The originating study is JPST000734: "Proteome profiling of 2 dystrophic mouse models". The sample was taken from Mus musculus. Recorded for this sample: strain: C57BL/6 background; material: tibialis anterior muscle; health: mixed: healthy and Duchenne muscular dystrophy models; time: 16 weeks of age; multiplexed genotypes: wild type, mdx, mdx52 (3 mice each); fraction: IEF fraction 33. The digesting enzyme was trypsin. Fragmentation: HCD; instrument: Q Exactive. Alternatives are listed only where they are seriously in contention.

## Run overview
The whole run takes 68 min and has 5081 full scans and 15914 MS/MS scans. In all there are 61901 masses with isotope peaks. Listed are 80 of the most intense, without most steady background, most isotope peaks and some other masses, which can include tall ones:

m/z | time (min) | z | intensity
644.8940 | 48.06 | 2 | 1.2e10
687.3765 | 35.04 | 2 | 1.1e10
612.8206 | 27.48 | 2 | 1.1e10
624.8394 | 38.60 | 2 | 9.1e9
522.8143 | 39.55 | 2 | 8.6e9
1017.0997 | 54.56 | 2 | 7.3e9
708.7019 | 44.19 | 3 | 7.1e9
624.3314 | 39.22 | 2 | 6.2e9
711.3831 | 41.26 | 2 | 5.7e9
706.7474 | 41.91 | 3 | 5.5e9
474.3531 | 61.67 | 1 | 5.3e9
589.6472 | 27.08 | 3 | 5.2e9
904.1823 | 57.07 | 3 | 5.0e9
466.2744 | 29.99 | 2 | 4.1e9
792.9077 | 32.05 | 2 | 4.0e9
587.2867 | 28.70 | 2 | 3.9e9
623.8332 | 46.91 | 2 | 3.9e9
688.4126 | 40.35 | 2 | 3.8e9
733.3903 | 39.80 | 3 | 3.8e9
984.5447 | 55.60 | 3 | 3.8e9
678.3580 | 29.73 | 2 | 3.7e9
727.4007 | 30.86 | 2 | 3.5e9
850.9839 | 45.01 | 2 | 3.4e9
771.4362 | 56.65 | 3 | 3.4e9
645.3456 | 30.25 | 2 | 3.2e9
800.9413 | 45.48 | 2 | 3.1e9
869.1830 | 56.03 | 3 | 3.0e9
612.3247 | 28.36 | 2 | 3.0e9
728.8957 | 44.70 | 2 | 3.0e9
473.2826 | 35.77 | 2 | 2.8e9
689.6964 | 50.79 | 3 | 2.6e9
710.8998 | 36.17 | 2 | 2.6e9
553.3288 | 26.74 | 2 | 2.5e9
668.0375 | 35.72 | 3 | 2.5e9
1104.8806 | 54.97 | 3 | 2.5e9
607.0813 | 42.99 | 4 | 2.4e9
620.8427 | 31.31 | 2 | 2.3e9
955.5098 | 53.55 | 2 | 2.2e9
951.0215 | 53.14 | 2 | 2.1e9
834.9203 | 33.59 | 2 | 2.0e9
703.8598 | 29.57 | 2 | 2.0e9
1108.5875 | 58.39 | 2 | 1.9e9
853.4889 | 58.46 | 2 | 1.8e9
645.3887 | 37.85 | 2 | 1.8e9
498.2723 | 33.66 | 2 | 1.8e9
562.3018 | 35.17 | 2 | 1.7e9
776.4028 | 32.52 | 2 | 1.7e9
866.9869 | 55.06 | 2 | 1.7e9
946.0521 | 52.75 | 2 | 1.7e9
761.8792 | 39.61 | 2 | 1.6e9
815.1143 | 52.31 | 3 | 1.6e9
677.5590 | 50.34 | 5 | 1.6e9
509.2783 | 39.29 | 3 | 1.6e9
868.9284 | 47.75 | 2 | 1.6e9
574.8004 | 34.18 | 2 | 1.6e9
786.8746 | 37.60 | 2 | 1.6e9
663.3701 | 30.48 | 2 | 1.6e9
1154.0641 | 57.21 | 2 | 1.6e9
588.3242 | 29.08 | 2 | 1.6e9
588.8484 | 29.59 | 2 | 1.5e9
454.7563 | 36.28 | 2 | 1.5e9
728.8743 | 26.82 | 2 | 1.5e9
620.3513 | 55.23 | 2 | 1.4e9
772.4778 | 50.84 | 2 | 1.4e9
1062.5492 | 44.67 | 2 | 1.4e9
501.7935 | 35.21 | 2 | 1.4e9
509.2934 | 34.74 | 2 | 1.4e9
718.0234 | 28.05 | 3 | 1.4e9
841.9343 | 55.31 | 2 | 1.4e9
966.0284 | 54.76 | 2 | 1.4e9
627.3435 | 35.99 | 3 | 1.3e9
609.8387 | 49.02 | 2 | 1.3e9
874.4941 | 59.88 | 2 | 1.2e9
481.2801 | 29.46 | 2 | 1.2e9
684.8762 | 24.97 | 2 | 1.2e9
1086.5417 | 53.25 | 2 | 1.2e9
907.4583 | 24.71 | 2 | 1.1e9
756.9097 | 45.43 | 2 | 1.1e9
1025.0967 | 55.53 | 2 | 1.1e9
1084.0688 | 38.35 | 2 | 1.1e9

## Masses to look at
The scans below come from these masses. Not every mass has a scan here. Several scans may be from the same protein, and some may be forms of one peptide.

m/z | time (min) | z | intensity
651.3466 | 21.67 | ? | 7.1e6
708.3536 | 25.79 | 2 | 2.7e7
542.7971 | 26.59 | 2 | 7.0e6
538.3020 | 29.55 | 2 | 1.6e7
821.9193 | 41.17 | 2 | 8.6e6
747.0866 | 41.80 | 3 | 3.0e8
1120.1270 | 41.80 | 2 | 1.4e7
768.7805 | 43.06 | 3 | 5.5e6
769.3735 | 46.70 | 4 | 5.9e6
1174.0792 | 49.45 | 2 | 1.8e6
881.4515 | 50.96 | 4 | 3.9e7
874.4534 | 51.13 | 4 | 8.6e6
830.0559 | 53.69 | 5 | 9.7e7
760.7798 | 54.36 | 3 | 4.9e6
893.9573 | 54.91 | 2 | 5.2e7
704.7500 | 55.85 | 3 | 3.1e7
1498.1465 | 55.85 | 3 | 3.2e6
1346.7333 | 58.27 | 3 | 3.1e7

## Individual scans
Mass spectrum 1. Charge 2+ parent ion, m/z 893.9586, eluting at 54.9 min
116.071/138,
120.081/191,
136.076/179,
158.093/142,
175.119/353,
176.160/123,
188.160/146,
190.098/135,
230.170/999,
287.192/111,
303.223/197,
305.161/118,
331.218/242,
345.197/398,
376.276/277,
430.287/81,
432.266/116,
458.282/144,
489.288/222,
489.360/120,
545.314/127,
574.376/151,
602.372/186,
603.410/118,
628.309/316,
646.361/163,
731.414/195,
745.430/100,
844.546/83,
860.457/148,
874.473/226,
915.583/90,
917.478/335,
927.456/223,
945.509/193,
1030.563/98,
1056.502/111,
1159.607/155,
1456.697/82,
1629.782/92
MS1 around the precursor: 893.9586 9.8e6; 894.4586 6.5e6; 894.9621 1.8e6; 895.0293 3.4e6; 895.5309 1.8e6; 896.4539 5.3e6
Assignments: 175.119 [y1 +R]; 628.309 [y4 +YE(+14.02)F]; 927.456 [y7 +GIE]; 1056.502 [y8 +E]; 1456.697 [y12]; 331.218 [b1 +(+229.16)-T]; 432.266 [b2 +T]; 489.288 [b3 +G]; 602.372 [b4 +L]; 731.414 [b5 +E]; 860.457 [b6 +E]; 917.478 [b7 +G]; 1030.563 [b8 +I]; 1159.607 [b9 +E]; 158.093 [y1-NH3]; 305.161 [y2-NH3]; 303.223 [a1]; 574.376 [a4]; 120.081 [immonium F]; 136.076 [immonium Y]; 230.170 [whole tag]
Top candidate: (+229.16)-TTGLEEGIEYE(+14.02)FR, 85% or something unlisted, 15%

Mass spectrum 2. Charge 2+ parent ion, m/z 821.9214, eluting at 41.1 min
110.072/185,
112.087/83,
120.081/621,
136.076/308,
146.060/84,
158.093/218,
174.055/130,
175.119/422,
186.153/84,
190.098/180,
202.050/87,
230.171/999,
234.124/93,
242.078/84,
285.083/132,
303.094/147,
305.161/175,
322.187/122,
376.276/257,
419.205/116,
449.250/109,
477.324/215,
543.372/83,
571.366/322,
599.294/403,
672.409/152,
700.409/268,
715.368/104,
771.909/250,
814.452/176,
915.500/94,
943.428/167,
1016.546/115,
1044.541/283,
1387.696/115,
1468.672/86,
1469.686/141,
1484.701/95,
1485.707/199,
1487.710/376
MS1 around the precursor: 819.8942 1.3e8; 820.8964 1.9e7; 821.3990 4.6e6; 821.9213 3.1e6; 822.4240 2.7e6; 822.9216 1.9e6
Assignments: 175.119 [y1 +R]; 322.187 [y2 +F]; 599.294 [y4 +YN]; 943.428 [y7 +NTE]; 571.366 [b2 +(+229.16)-LK(+100.02)]; 700.409 [b3 +E]; 814.452 [b4 +N]; 915.500 [b5 +T]; 1044.541 [b6 +E]; 158.093 [y1-NH3]; 305.161 [y2-NH3]; 419.205 [y3-NH3]; 449.250 [b5-H2O²⁺]; 543.372 [a2]; 672.409 [a3]; 1016.546 [a6]; 112.087 [immonium R-NH3]; 120.081 [immonium F]; 136.076 [immonium Y]; 230.171 [whole tag]
Top candidate: (+229.16)-LK(+100.02)ENTEYNFR, 90%

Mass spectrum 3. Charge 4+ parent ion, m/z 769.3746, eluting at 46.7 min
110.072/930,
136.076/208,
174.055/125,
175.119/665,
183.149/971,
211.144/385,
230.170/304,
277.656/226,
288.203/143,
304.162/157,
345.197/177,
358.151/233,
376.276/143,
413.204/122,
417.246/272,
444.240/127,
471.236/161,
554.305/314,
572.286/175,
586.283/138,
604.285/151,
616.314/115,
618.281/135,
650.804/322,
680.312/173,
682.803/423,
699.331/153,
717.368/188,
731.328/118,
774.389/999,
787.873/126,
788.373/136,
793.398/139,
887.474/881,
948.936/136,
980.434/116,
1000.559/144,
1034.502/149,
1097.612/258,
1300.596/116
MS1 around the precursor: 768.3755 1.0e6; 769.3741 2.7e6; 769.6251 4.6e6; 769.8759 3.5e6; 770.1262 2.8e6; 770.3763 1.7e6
Assignments: 175.119 [y1 +R]; 304.162 [y2 +E]; 417.246 [y3 +I]; 554.305 [y4 +H]; 277.656 [y4²⁺]; 717.368 [y5 +Y]; 774.389 [y6 +G]; 887.474 [y7 +L]; 444.240 [y7²⁺]; 1000.559 [y8 +I]; 1097.612 [y9 +P]; 345.197 [b1 +(+229.16)-D]; 680.312 [b4 +SM(+15.99)T]; 793.398 [b5 +I]; 618.281 [b8²⁺ +SW(+31.99)H]; 682.803 [b9²⁺ +E]; 731.328 [b10²⁺ +P]; 787.873 [b11²⁺ +L]; 616.314 [b4-CH4SO]; 1034.502 [b7-CH4SO]; 1300.596 [b9-CH4SO]; 980.434 [b16-H2O²⁺]; 183.149 [int PL-CO]; 211.144 [int PL]; 358.151 [int GYH]; 413.204 [int PLSD]; 471.236 [int LGYH]; 110.072 [immonium H]; 136.076 [immonium Y]; 230.170 [whole tag]; 788.373 [b11²⁺ 13C]
Top candidate: (+229.16)-DSM(+15.99)TISW(+31.99)HEPLSDGGSPILGYHIER, 85% or something unlisted, 15%

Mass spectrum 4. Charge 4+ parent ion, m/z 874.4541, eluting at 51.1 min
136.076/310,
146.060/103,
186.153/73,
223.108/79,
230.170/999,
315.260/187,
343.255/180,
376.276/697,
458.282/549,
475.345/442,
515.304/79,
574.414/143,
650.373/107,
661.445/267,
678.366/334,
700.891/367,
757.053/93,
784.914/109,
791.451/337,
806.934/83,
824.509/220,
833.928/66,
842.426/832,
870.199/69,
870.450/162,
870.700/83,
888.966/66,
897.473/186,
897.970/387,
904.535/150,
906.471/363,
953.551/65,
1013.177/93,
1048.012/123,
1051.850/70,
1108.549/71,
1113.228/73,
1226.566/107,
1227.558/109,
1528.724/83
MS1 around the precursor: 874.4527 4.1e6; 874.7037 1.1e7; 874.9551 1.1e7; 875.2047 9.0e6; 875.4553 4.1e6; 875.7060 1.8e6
Assignments: 376.276 [y1 +K(+229.16)]; 475.345 [y2 +V]; 574.414 [y3 +V]; 661.445 [y4 +S]; 824.509 [y5 +Y]; 953.551 [y6 +E]; 700.891 [y9²⁺ +RW(+3.99)T]; 1013.177 [y23³⁺]; 343.255 [b1 +(+229.16)-I]; 458.282 [b2 +D]; 515.304 [b3 +G]; 678.366 [b4 +Y]; 791.451 [b5 +I]; 904.535 [b6 +I]; 784.914 [b11²⁺]; 842.426 [b12²⁺ +D]; 1048.012 [b16²⁺]; 897.473 [y13-H2O²⁺]; 897.970 [y13-NH3²⁺]; 315.260 [a1]; 650.373 [a4]; 870.199 [precursor-NH3⁴⁺]; 136.076 [immonium Y]; 230.170 [whole tag]; 870.450 [precursor-NH3⁴⁺ 13C]; 870.700 [precursor-NH3⁴⁺ 13C2]
Top candidate: (+229.16)-IDGYIISYREEDQPADRW(+3.99)TEYSVVK(+229.16), 85% or something unlisted, 15%

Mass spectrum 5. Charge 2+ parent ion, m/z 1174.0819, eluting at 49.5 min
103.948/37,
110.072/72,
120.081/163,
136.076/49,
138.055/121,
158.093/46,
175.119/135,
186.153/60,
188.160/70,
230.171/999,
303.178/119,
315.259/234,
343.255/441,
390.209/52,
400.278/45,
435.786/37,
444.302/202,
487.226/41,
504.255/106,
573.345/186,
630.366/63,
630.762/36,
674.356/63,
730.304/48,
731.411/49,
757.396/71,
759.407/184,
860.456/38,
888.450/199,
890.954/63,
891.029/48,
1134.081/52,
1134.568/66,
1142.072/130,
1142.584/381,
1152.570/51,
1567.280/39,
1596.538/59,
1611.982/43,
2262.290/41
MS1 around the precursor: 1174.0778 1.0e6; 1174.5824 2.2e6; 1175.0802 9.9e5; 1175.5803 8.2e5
Assignments: 175.119 [y1 +R]; 303.178 [y3 +AG]; 390.209 [y4 +S]; 504.255 [y5 +N]; 674.356 [y7 +AV]; 343.255 [b1 +(+229.16)-L]; 444.302 [b2 +T]; 573.345 [b3 +E]; 630.366 [b4 +G]; 759.407 [b5 +E]; 888.450 [b6 +E]; 1152.570 [b8 +YT]; 158.093 [y1-NH3]; 487.226 [y5-NH3]; 757.396 [y8-CH4SO]; 315.259 [a1]; 731.411 [a5]; 860.456 [a6]; 1142.072 [precursor-CH4SO²⁺]; 120.081 [immonium F]; 136.076 [immonium Y]; 230.171 [whole tag]
Top candidate: (+229.16)-LTEGEEYTFQVM(+15.99)AVNSAGR, 99%

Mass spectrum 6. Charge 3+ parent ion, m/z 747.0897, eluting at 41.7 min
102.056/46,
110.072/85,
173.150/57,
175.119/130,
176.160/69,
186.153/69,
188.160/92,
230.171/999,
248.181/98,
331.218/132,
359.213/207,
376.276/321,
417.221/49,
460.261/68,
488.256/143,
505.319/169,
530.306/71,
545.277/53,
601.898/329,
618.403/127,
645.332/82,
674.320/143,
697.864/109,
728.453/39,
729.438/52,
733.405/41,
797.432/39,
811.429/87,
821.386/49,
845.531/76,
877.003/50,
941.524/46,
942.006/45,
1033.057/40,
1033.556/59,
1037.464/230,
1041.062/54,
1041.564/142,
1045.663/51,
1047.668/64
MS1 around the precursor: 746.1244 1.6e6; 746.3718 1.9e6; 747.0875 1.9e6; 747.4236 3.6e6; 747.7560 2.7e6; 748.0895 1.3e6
Assignments: 376.276 [y1 +K(+229.16)]; 505.319 [y2 +E]; 618.403 [y3 +I]; 845.531 [y5 +VQ]; 601.898 [y6²⁺ +K(+229.16)]; 359.213 [b1 +(+229.16)-E]; 488.256 [b2 +E]; 545.277 [b3 +G]; 674.320 [b4 +E]; 821.386 [b5 +F]; 1037.464 [b7 +TD]; 697.864 [b8²⁺ +K(+229.16)]; 811.429 [b10²⁺ +VQ]; 728.453 [y4-H2O]; 729.438 [y4-NH3]; 331.218 [a1]; 460.261 [a2]; 102.056 [immonium E]; 230.171 [whole tag]
Top candidate: (+229.16)-EEGEFTDK(+229.16)VQIEK(+229.16), 99%

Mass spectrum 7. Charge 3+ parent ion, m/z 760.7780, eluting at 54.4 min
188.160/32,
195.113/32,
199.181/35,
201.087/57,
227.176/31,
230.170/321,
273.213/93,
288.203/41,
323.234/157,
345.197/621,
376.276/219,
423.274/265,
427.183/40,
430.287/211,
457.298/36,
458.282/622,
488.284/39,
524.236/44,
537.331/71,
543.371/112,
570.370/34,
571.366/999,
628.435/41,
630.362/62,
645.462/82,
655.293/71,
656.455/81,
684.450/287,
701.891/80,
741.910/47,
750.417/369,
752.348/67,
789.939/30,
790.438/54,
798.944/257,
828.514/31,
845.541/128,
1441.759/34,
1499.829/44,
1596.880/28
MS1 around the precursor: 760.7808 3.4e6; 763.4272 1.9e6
Assignments: 376.276 [y1 +K(+229.16)]; 645.462 [y3 +LR]; 323.234 [y3²⁺]; 845.541 [y5 +AE]; 423.274 [y5²⁺]; 537.331 [y7²⁺ +LD]; 630.362 [y9²⁺ +GE]; 701.891 [y10²⁺ +E(+14.02)]; 1499.829 [y11 +P]; 750.417 [y11²⁺]; 1596.880 [y12 +P]; 798.944 [y12²⁺]; 345.197 [b1 +(+229.16)-D]; 458.282 [b2 +I]; 571.366 [b3 +L]; 684.450 [b4 +I]; 628.435 [y3-NH3]; 828.514 [y5-NH3]; 741.910 [y11-NH3²⁺]; 789.939 [y12-H2O²⁺]; 790.438 [y12-NH3²⁺]; 430.287 [a2]; 543.371 [a3]; 656.455 [a4]; 195.113 [int PP]; 199.181 [int IL-CO]; 201.087 [int E(+14.02)G]; 227.176 [int IL]; 427.183 [int PE(+14.02)GE]; 524.236 [int PPE(+14.02)GE]; 655.293 [int PE(+14.02)GELD]; 230.170 [whole tag]
Top candidate: (+229.16)-DILIPPE(+14.02)GELDAELRK(+229.16), 85% or something unlisted, 15%

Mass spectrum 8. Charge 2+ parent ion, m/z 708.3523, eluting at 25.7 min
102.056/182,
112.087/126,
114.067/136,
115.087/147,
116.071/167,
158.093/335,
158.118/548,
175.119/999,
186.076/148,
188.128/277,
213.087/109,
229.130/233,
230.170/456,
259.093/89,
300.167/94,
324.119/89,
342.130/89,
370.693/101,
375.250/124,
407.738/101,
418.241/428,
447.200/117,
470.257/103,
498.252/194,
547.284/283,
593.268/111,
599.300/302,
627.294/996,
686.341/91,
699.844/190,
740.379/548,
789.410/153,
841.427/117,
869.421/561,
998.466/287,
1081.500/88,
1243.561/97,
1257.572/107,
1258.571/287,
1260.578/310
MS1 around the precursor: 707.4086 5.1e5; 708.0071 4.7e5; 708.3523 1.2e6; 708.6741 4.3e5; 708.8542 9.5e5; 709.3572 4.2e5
Assignments: 175.119 [y1 +R]; 418.241 [y4 +TAA]; 547.284 [y5 +E]; 789.410 [y7 +LE]; 498.252 [b3 +(+229.16)-D(-18.01)GN]; 627.294 [b4 +E]; 740.379 [b5 +L]; 869.421 [b6 +E]; 998.466 [b7 +E]; 158.093 [y1-NH3]; 229.130 [y2-NH3]; 300.167 [y3-NH3]; 1081.500 [b8-H2O]; 470.257 [a3]; 599.300 [a4]; 841.427 [a6]; 699.844 [precursor-NH3²⁺]; 259.093 [int EE]; 102.056 [immonium E]; 112.087 [immonium R-NH3]; 230.170 [whole tag]
Top candidate: (+229.16)-D(-18.01)GNELEETAAR, 85% or something unlisted, 15%

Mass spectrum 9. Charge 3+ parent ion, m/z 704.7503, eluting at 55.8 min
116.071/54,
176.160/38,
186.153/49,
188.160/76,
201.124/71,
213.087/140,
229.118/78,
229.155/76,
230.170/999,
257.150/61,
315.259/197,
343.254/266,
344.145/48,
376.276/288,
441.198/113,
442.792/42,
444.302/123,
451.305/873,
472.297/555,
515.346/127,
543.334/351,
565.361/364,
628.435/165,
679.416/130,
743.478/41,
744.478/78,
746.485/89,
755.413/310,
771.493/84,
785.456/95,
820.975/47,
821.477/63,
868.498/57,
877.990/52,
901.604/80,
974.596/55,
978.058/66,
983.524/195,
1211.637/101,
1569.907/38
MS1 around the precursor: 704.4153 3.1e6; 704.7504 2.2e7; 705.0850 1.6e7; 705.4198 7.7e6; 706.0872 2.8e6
Assignments: 376.276 [y1 +K(+229.16)]; 901.604 [y5]; 451.305 [y5²⁺]; 565.361 [y7²⁺ +LD]; 679.416 [y9²⁺ +ID]; 1569.907 [y11 +PD]; 785.456 [y11²⁺]; 820.975 [y12²⁺ +A]; 343.254 [b1 +(+229.16)-L]; 472.297 [b2 +E]; 543.334 [b3 +A]; 755.413 [b5 +PD]; 868.498 [b6 +I]; 983.524 [b7 +D]; 1211.637 [b9 +LD]; 628.435 [y3-NH3]; 771.493 [y4-NH3]; 442.792 [y5-NH3²⁺]; 315.259 [a1]; 444.302 [a2]; 201.124 [int DI-CO]; 213.087 [int PD]; 229.118 [int DI]; 229.155 [int LE(+14.02)-CO]; 257.150 [int LE(+14.02)]; 344.145 [int DID]; 441.198 [int PDID]; 230.170 [whole tag]; 821.477 [y12²⁺ 13C]
Top candidate: (+229.16)-LEAPDIDLDLE(+14.02)LRK(+229.16), 90%

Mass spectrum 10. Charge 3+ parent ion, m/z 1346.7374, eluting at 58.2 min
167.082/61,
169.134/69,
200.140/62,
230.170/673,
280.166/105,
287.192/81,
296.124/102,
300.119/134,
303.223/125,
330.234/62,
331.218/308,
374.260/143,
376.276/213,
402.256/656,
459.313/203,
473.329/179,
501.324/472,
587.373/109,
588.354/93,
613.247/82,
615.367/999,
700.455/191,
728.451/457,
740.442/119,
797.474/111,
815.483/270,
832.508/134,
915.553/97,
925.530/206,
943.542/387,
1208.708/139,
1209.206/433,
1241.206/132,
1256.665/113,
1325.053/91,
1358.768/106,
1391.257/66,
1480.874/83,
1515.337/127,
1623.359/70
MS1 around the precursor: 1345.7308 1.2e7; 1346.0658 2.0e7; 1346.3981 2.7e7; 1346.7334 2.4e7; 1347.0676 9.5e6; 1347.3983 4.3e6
Assignments: 376.276 [y1 +K(+229.16)]; 331.218 [b1 +(+229.16)-T]; 402.256 [b2 +A]; 501.324 [b3 +V]; 615.367 [b4 +N]; 728.451 [b5 +I]; 815.483 [b6 +S]; 943.542 [b7 +Q]; 1256.665 [b10 +PSE]; 459.313 [y2-CH4SO]; 588.354 [y3-CH4SO]; 797.474 [b6-H2O]; 925.530 [b7-H2O]; 303.223 [a1]; 374.260 [a2]; 473.329 [a3]; 587.373 [a4]; 700.455 [a5]; 915.553 [a7]; 300.119 [int PSD]; 613.247 [int PSEPSD]; 230.170 [whole tag]
Top candidate: (+229.16)-TAVNISQPSEPSDPVTILAENVPPRIELSVEM(+15.99)K(+229.16) picked at isotope +3, 70% or (+229.16)-TAVNISQPSEPSDPVTILAEN(+0.98)VPPRIELSVEM(+15.99)K(+229.16) picked at isotope +2, 10% or something unlisted, 20%
The extra dalton could be deamidation or an isotope peak.

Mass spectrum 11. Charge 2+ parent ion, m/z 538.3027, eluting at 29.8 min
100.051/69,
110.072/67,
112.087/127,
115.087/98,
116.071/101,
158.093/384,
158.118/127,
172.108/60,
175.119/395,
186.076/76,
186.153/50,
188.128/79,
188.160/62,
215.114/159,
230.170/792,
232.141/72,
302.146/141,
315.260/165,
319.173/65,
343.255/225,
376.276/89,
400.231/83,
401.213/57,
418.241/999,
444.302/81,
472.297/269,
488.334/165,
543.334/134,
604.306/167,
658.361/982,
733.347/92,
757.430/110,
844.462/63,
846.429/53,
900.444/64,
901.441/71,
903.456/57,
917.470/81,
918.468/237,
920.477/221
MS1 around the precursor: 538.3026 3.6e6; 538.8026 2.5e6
Assignments: 175.119 [y1 +R]; 232.141 [y2 +G]; 319.173 [y3 +S]; 418.241 [y4 +V]; 604.306 [y6 +AD]; 733.347 [y7 +E]; 343.255 [b1 +(+229.16)-L]; 472.297 [b2 +E]; 543.334 [b3 +A]; 658.361 [b4 +D]; 757.430 [b5 +V]; 844.462 [b6 +S]; 158.093 [y1-NH3]; 215.114 [y2-NH3]; 302.146 [y3-NH3]; 400.231 [y4-H2O]; 401.213 [y4-NH3]; 315.260 [a1]; 444.302 [a2]; 112.087 [immonium R-NH3]; 230.170 [whole tag]
Top candidate: (+229.16)-LEADVSGR, 99%

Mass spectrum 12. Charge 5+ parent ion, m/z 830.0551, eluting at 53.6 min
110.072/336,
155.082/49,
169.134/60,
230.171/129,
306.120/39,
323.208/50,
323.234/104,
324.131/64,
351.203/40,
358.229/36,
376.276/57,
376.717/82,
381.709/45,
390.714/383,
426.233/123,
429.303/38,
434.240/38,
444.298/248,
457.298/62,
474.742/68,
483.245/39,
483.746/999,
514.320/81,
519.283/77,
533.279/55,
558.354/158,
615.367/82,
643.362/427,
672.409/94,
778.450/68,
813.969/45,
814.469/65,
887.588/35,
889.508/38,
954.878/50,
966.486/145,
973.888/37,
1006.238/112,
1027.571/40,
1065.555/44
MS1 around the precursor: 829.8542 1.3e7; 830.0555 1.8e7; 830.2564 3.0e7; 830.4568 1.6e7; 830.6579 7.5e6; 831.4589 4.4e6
Assignments: 376.276 [y1 +K(+229.16)]; 323.234 [y3²⁺ +LR]; 887.588 [y5 +LE]; 444.298 [y5²⁺]; 558.354 [y7²⁺ +LD]; 672.409 [y9²⁺ +ID]; 778.450 [y11²⁺ +PD]; 813.969 [y12²⁺ +A]; 1027.571 [y23³⁺]; 358.229 [b2 +(+229.16)-AG]; 457.298 [b3 +V]; 514.320 [b4 +G]; 643.362 [b5 +E]; 390.714 [b6²⁺ +H]; 426.233 [b7²⁺ +A]; 966.486 [b8 +D]; 483.746 [b8²⁺]; 1065.555 [b9 +V]; 533.279 [b9²⁺]; 381.709 [b6-H2O²⁺]; 474.742 [b8-H2O²⁺]; 429.303 [a3]; 615.367 [a5]; 155.082 [int GP]; 306.120 [int GEH-H2O]; 324.131 [int GEH]; 110.072 [immonium H]; 230.171 [whole tag]; 814.469 [y12²⁺ 13C]
Top candidate: (+229.16)-AGVGEHADVP(+15.99)GPVMVEEK(+229.16)LEAPDIDLDLELRK(+229.16) picked at isotope +1, 60% or (+229.16)-AGVGEHADVPGPVM(+15.99)VEEK(+229.16)LEAPDIDLDLELRK(+229.16) picked at isotope +1, 25% or something unlisted, 15%
Same sequence; the site is what is uncertain.

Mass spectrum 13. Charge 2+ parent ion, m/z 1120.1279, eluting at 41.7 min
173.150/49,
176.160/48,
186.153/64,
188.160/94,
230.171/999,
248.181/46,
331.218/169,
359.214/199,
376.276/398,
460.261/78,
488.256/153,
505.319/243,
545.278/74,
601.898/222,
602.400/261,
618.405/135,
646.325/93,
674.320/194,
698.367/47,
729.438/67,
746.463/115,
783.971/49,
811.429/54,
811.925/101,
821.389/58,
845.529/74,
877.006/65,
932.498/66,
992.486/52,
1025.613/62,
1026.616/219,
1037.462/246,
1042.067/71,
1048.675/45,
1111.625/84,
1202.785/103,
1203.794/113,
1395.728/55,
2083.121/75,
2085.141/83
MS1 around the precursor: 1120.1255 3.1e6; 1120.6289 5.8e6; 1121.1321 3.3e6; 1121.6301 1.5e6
The same neutral mass as scan 6, in a different charge state and at about the same time. Shared peaks include scan 6's b5, b7, b10²⁺, y1, y2, y3, y5 and y6²⁺.
Assignments: 376.276 [y1 +K(+229.16)]; 505.319 [y2 +E]; 618.405 [y3 +I]; 746.463 [y4 +Q]; 845.529 [y5 +V]; 1202.785 [y6 +K(+229.16)]; 601.898 [y6²⁺]; 359.214 [b1 +(+229.16)-E]; 488.256 [b2 +E]; 545.278 [b3 +G]; 674.320 [b4 +E]; 821.389 [b5 +F]; 1037.462 [b7 +TD]; 811.429 [b10²⁺ +K(+229.16)VQ]; 932.498 [b12²⁺ +IE]; 729.438 [y4-NH3]; 331.218 [a1]; 460.261 [a2]; 646.325 [a4]; 230.171 [whole tag]; 602.400 [y6²⁺ 13C]; 811.925 [b10²⁺ 13C]; 1203.794 [y6 13C]
Top candidate: (+229.16)-EEGEFTDK(+229.16)VQIEK(+229.16), 99%

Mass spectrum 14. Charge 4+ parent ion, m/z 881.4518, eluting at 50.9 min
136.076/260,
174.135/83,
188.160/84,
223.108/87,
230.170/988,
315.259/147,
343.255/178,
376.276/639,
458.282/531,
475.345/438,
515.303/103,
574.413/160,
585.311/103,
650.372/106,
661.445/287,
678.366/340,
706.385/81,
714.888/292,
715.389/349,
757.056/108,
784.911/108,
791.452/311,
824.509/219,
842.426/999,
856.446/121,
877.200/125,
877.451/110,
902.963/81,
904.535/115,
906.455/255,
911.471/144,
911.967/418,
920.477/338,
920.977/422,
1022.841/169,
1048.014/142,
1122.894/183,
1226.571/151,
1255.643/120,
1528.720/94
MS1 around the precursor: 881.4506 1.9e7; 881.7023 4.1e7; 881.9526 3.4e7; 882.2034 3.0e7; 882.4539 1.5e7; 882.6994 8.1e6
Compared with scan 4, this peptide measures about 27.99 Da heavier. Shared peaks include scan 4's b11²⁺, b12²⁺, b16²⁺, y1, y2, y3, y4 and y5. Shifted by that mass, divided by the ion's charge: that scan's y9²⁺ to 714.888.
Assignments: 376.276 [y1 +K(+229.16)]; 475.345 [y2 +V]; 574.413 [y3 +V]; 661.445 [y4 +S]; 824.509 [y5 +Y]; 714.888 [y9²⁺]; 856.446 [y12²⁺ +PAD]; 920.477 [y13²⁺ +Q]; 343.255 [b1 +(+229.16)-I]; 458.282 [b2 +D]; 515.303 [b3 +G]; 678.366 [b4 +Y]; 791.452 [b5 +I]; 904.535 [b6 +I]; 784.911 [b11²⁺]; 842.426 [b12²⁺ +D]; 906.455 [b13²⁺ +Q]; 1048.014 [b16²⁺ +PAD]; 1255.643 [y8-NH3]; 911.471 [y13-H2O²⁺]; 911.967 [y13-NH3²⁺]; 315.259 [a1]; 650.372 [a4]; 877.200 [precursor-NH3⁴⁺]; 136.076 [immonium Y]; 230.170 [whole tag]; 715.389 [y9²⁺ 13C]; 877.451 [precursor-NH3⁴⁺ 13C]; 920.977 [y13²⁺ 13C]
Top candidate: (+229.16)-IDGYIISYREEDQPADRW(+31.99)TEYSVVK(+229.16), 85% or something unlisted, 15%

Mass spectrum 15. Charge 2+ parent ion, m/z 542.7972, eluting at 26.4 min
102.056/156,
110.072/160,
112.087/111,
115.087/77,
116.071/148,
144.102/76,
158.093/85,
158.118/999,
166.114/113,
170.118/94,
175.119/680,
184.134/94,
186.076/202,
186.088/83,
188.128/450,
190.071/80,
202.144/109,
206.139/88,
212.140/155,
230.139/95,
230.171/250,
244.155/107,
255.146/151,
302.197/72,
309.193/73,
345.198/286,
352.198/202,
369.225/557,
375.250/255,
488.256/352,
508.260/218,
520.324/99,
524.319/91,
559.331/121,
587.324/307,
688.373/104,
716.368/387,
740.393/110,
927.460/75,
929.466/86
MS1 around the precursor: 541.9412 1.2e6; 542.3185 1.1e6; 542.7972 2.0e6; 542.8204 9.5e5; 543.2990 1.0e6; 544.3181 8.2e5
Assignments: 175.119 [y1 +R]; 369.225 [y3 +PP]; 740.393 [y6 +E(+14.02)VE]; 345.198 [b1 +(+229.16)-D]; 488.256 [b2 +E(+14.02)]; 587.324 [b3 +V]; 716.368 [b4 +E]; 158.093 [y1-NH3]; 255.146 [y2-NH3]; 352.198 [y3-NH3]; 559.331 [a3]; 688.373 [a4]; 102.056 [immonium E]; 112.087 [immonium R-NH3]; 230.171 [whole tag]
Top candidate: (+229.16)-DE(+14.02)VEPPR, 90%

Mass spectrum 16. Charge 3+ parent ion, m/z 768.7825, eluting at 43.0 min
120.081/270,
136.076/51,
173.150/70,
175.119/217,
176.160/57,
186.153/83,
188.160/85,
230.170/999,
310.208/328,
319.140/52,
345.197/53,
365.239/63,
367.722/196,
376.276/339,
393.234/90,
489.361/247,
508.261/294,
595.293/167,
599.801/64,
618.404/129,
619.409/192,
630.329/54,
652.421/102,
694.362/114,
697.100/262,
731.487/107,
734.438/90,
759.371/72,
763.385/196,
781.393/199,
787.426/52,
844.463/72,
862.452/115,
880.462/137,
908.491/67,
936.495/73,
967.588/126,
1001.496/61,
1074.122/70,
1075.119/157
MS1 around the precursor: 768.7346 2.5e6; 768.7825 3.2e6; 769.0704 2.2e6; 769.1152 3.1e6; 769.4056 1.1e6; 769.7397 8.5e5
Assignments: 376.276 [y1 +K(+229.16)]; 489.361 [y2 +I]; 618.404 [y3 +E]; 731.487 [y4 +L]; 652.421 [y8²⁺]; 345.197 [b1 +(+229.16)-D]; 630.329 [b3 +GK(+100.02)]; 759.371 [b4 +E]; 1001.496 [b6 +LE]; 787.426 [b10²⁺]; 908.491 [b12²⁺ +LE]; 230.170 [whole tag]
Top candidate: (+229.16)-DGK(+100.02)ELEGTGK(+229.16)LEIK(+229.16), 90%

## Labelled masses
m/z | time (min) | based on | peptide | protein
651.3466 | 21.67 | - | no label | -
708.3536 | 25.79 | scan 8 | (+229.16)-D(-18.01)GNELEETAAR | Ttn
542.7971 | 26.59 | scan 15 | (+229.16)-DE(+14.02)VEPPR | Ttn
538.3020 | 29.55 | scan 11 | (+229.16)-LEADVSGR | Ttn
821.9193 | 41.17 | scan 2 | (+229.16)-LK(+100.02)ENTEYNFR | Ttn
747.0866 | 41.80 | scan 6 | (+229.16)-EEGEFTDK(+229.16)VQIEK(+229.16) | Ttn
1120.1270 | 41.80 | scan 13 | (+229.16)-EEGEFTDK(+229.16)VQIEK(+229.16) | Ttn
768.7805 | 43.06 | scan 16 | (+229.16)-DGK(+100.02)ELEGTGK(+229.16)LEIK(+229.16) | Ttn
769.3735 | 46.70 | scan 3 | (+229.16)-DSM(+15.99)TISW(+31.99)HEPLSDGGSPILGYHIER | Ttn
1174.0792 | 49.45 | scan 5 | (+229.16)-LTEGEEYTFQVM(+15.99)AVNSAGR | Ttn
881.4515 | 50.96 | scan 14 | (+229.16)-IDGYIISYREEDQPADRW(+31.99)TEYSVVK(+229.16) | Ttn
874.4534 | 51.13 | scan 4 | (+229.16)-IDGYIISYREEDQPADRW(+3.99)TEYSVVK(+229.16) | Ttn
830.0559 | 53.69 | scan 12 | (+229.16)-AGVGEHADVP(+15.99)GPVMVEEK(+229.16)LEAPDIDLDLELRK(+229.16) picked at isotope +1 (site uncertain) | Ttn
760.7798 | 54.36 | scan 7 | (+229.16)-DILIPPE(+14.02)GELDAELRK(+229.16) | Ttn
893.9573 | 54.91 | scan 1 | (+229.16)-TTGLEEGIEYE(+14.02)FR | Ttn
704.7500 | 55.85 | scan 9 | (+229.16)-LEAPDIDLDLE(+14.02)LRK(+229.16) | Ttn
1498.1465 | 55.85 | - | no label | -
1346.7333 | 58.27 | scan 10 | (+229.16)-TAVNISQPSEPSDPVTILAENVPPRIELSVEM(+15.99)K(+229.16) picked at isotope +3 (uncertain) | Ttn, if the peptide is right

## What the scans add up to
- Scans 1, 2, 3, 4, 5, 6, 7, 8, 9, 11, 12, 13, 14, 15 and 16: 13 peptides of Titin (Ttn, A2ASS6). These scans cover residues 20619-20643, 21475-21490, 22816-22834, 23062-23086, 23270-23277, 23287-23300, 24191-24203, 24325-24331, 24708-24739, 25850-25862, 26533-26543 and 26857-26866 of its 35213 residues. Scan 10 may belong here too.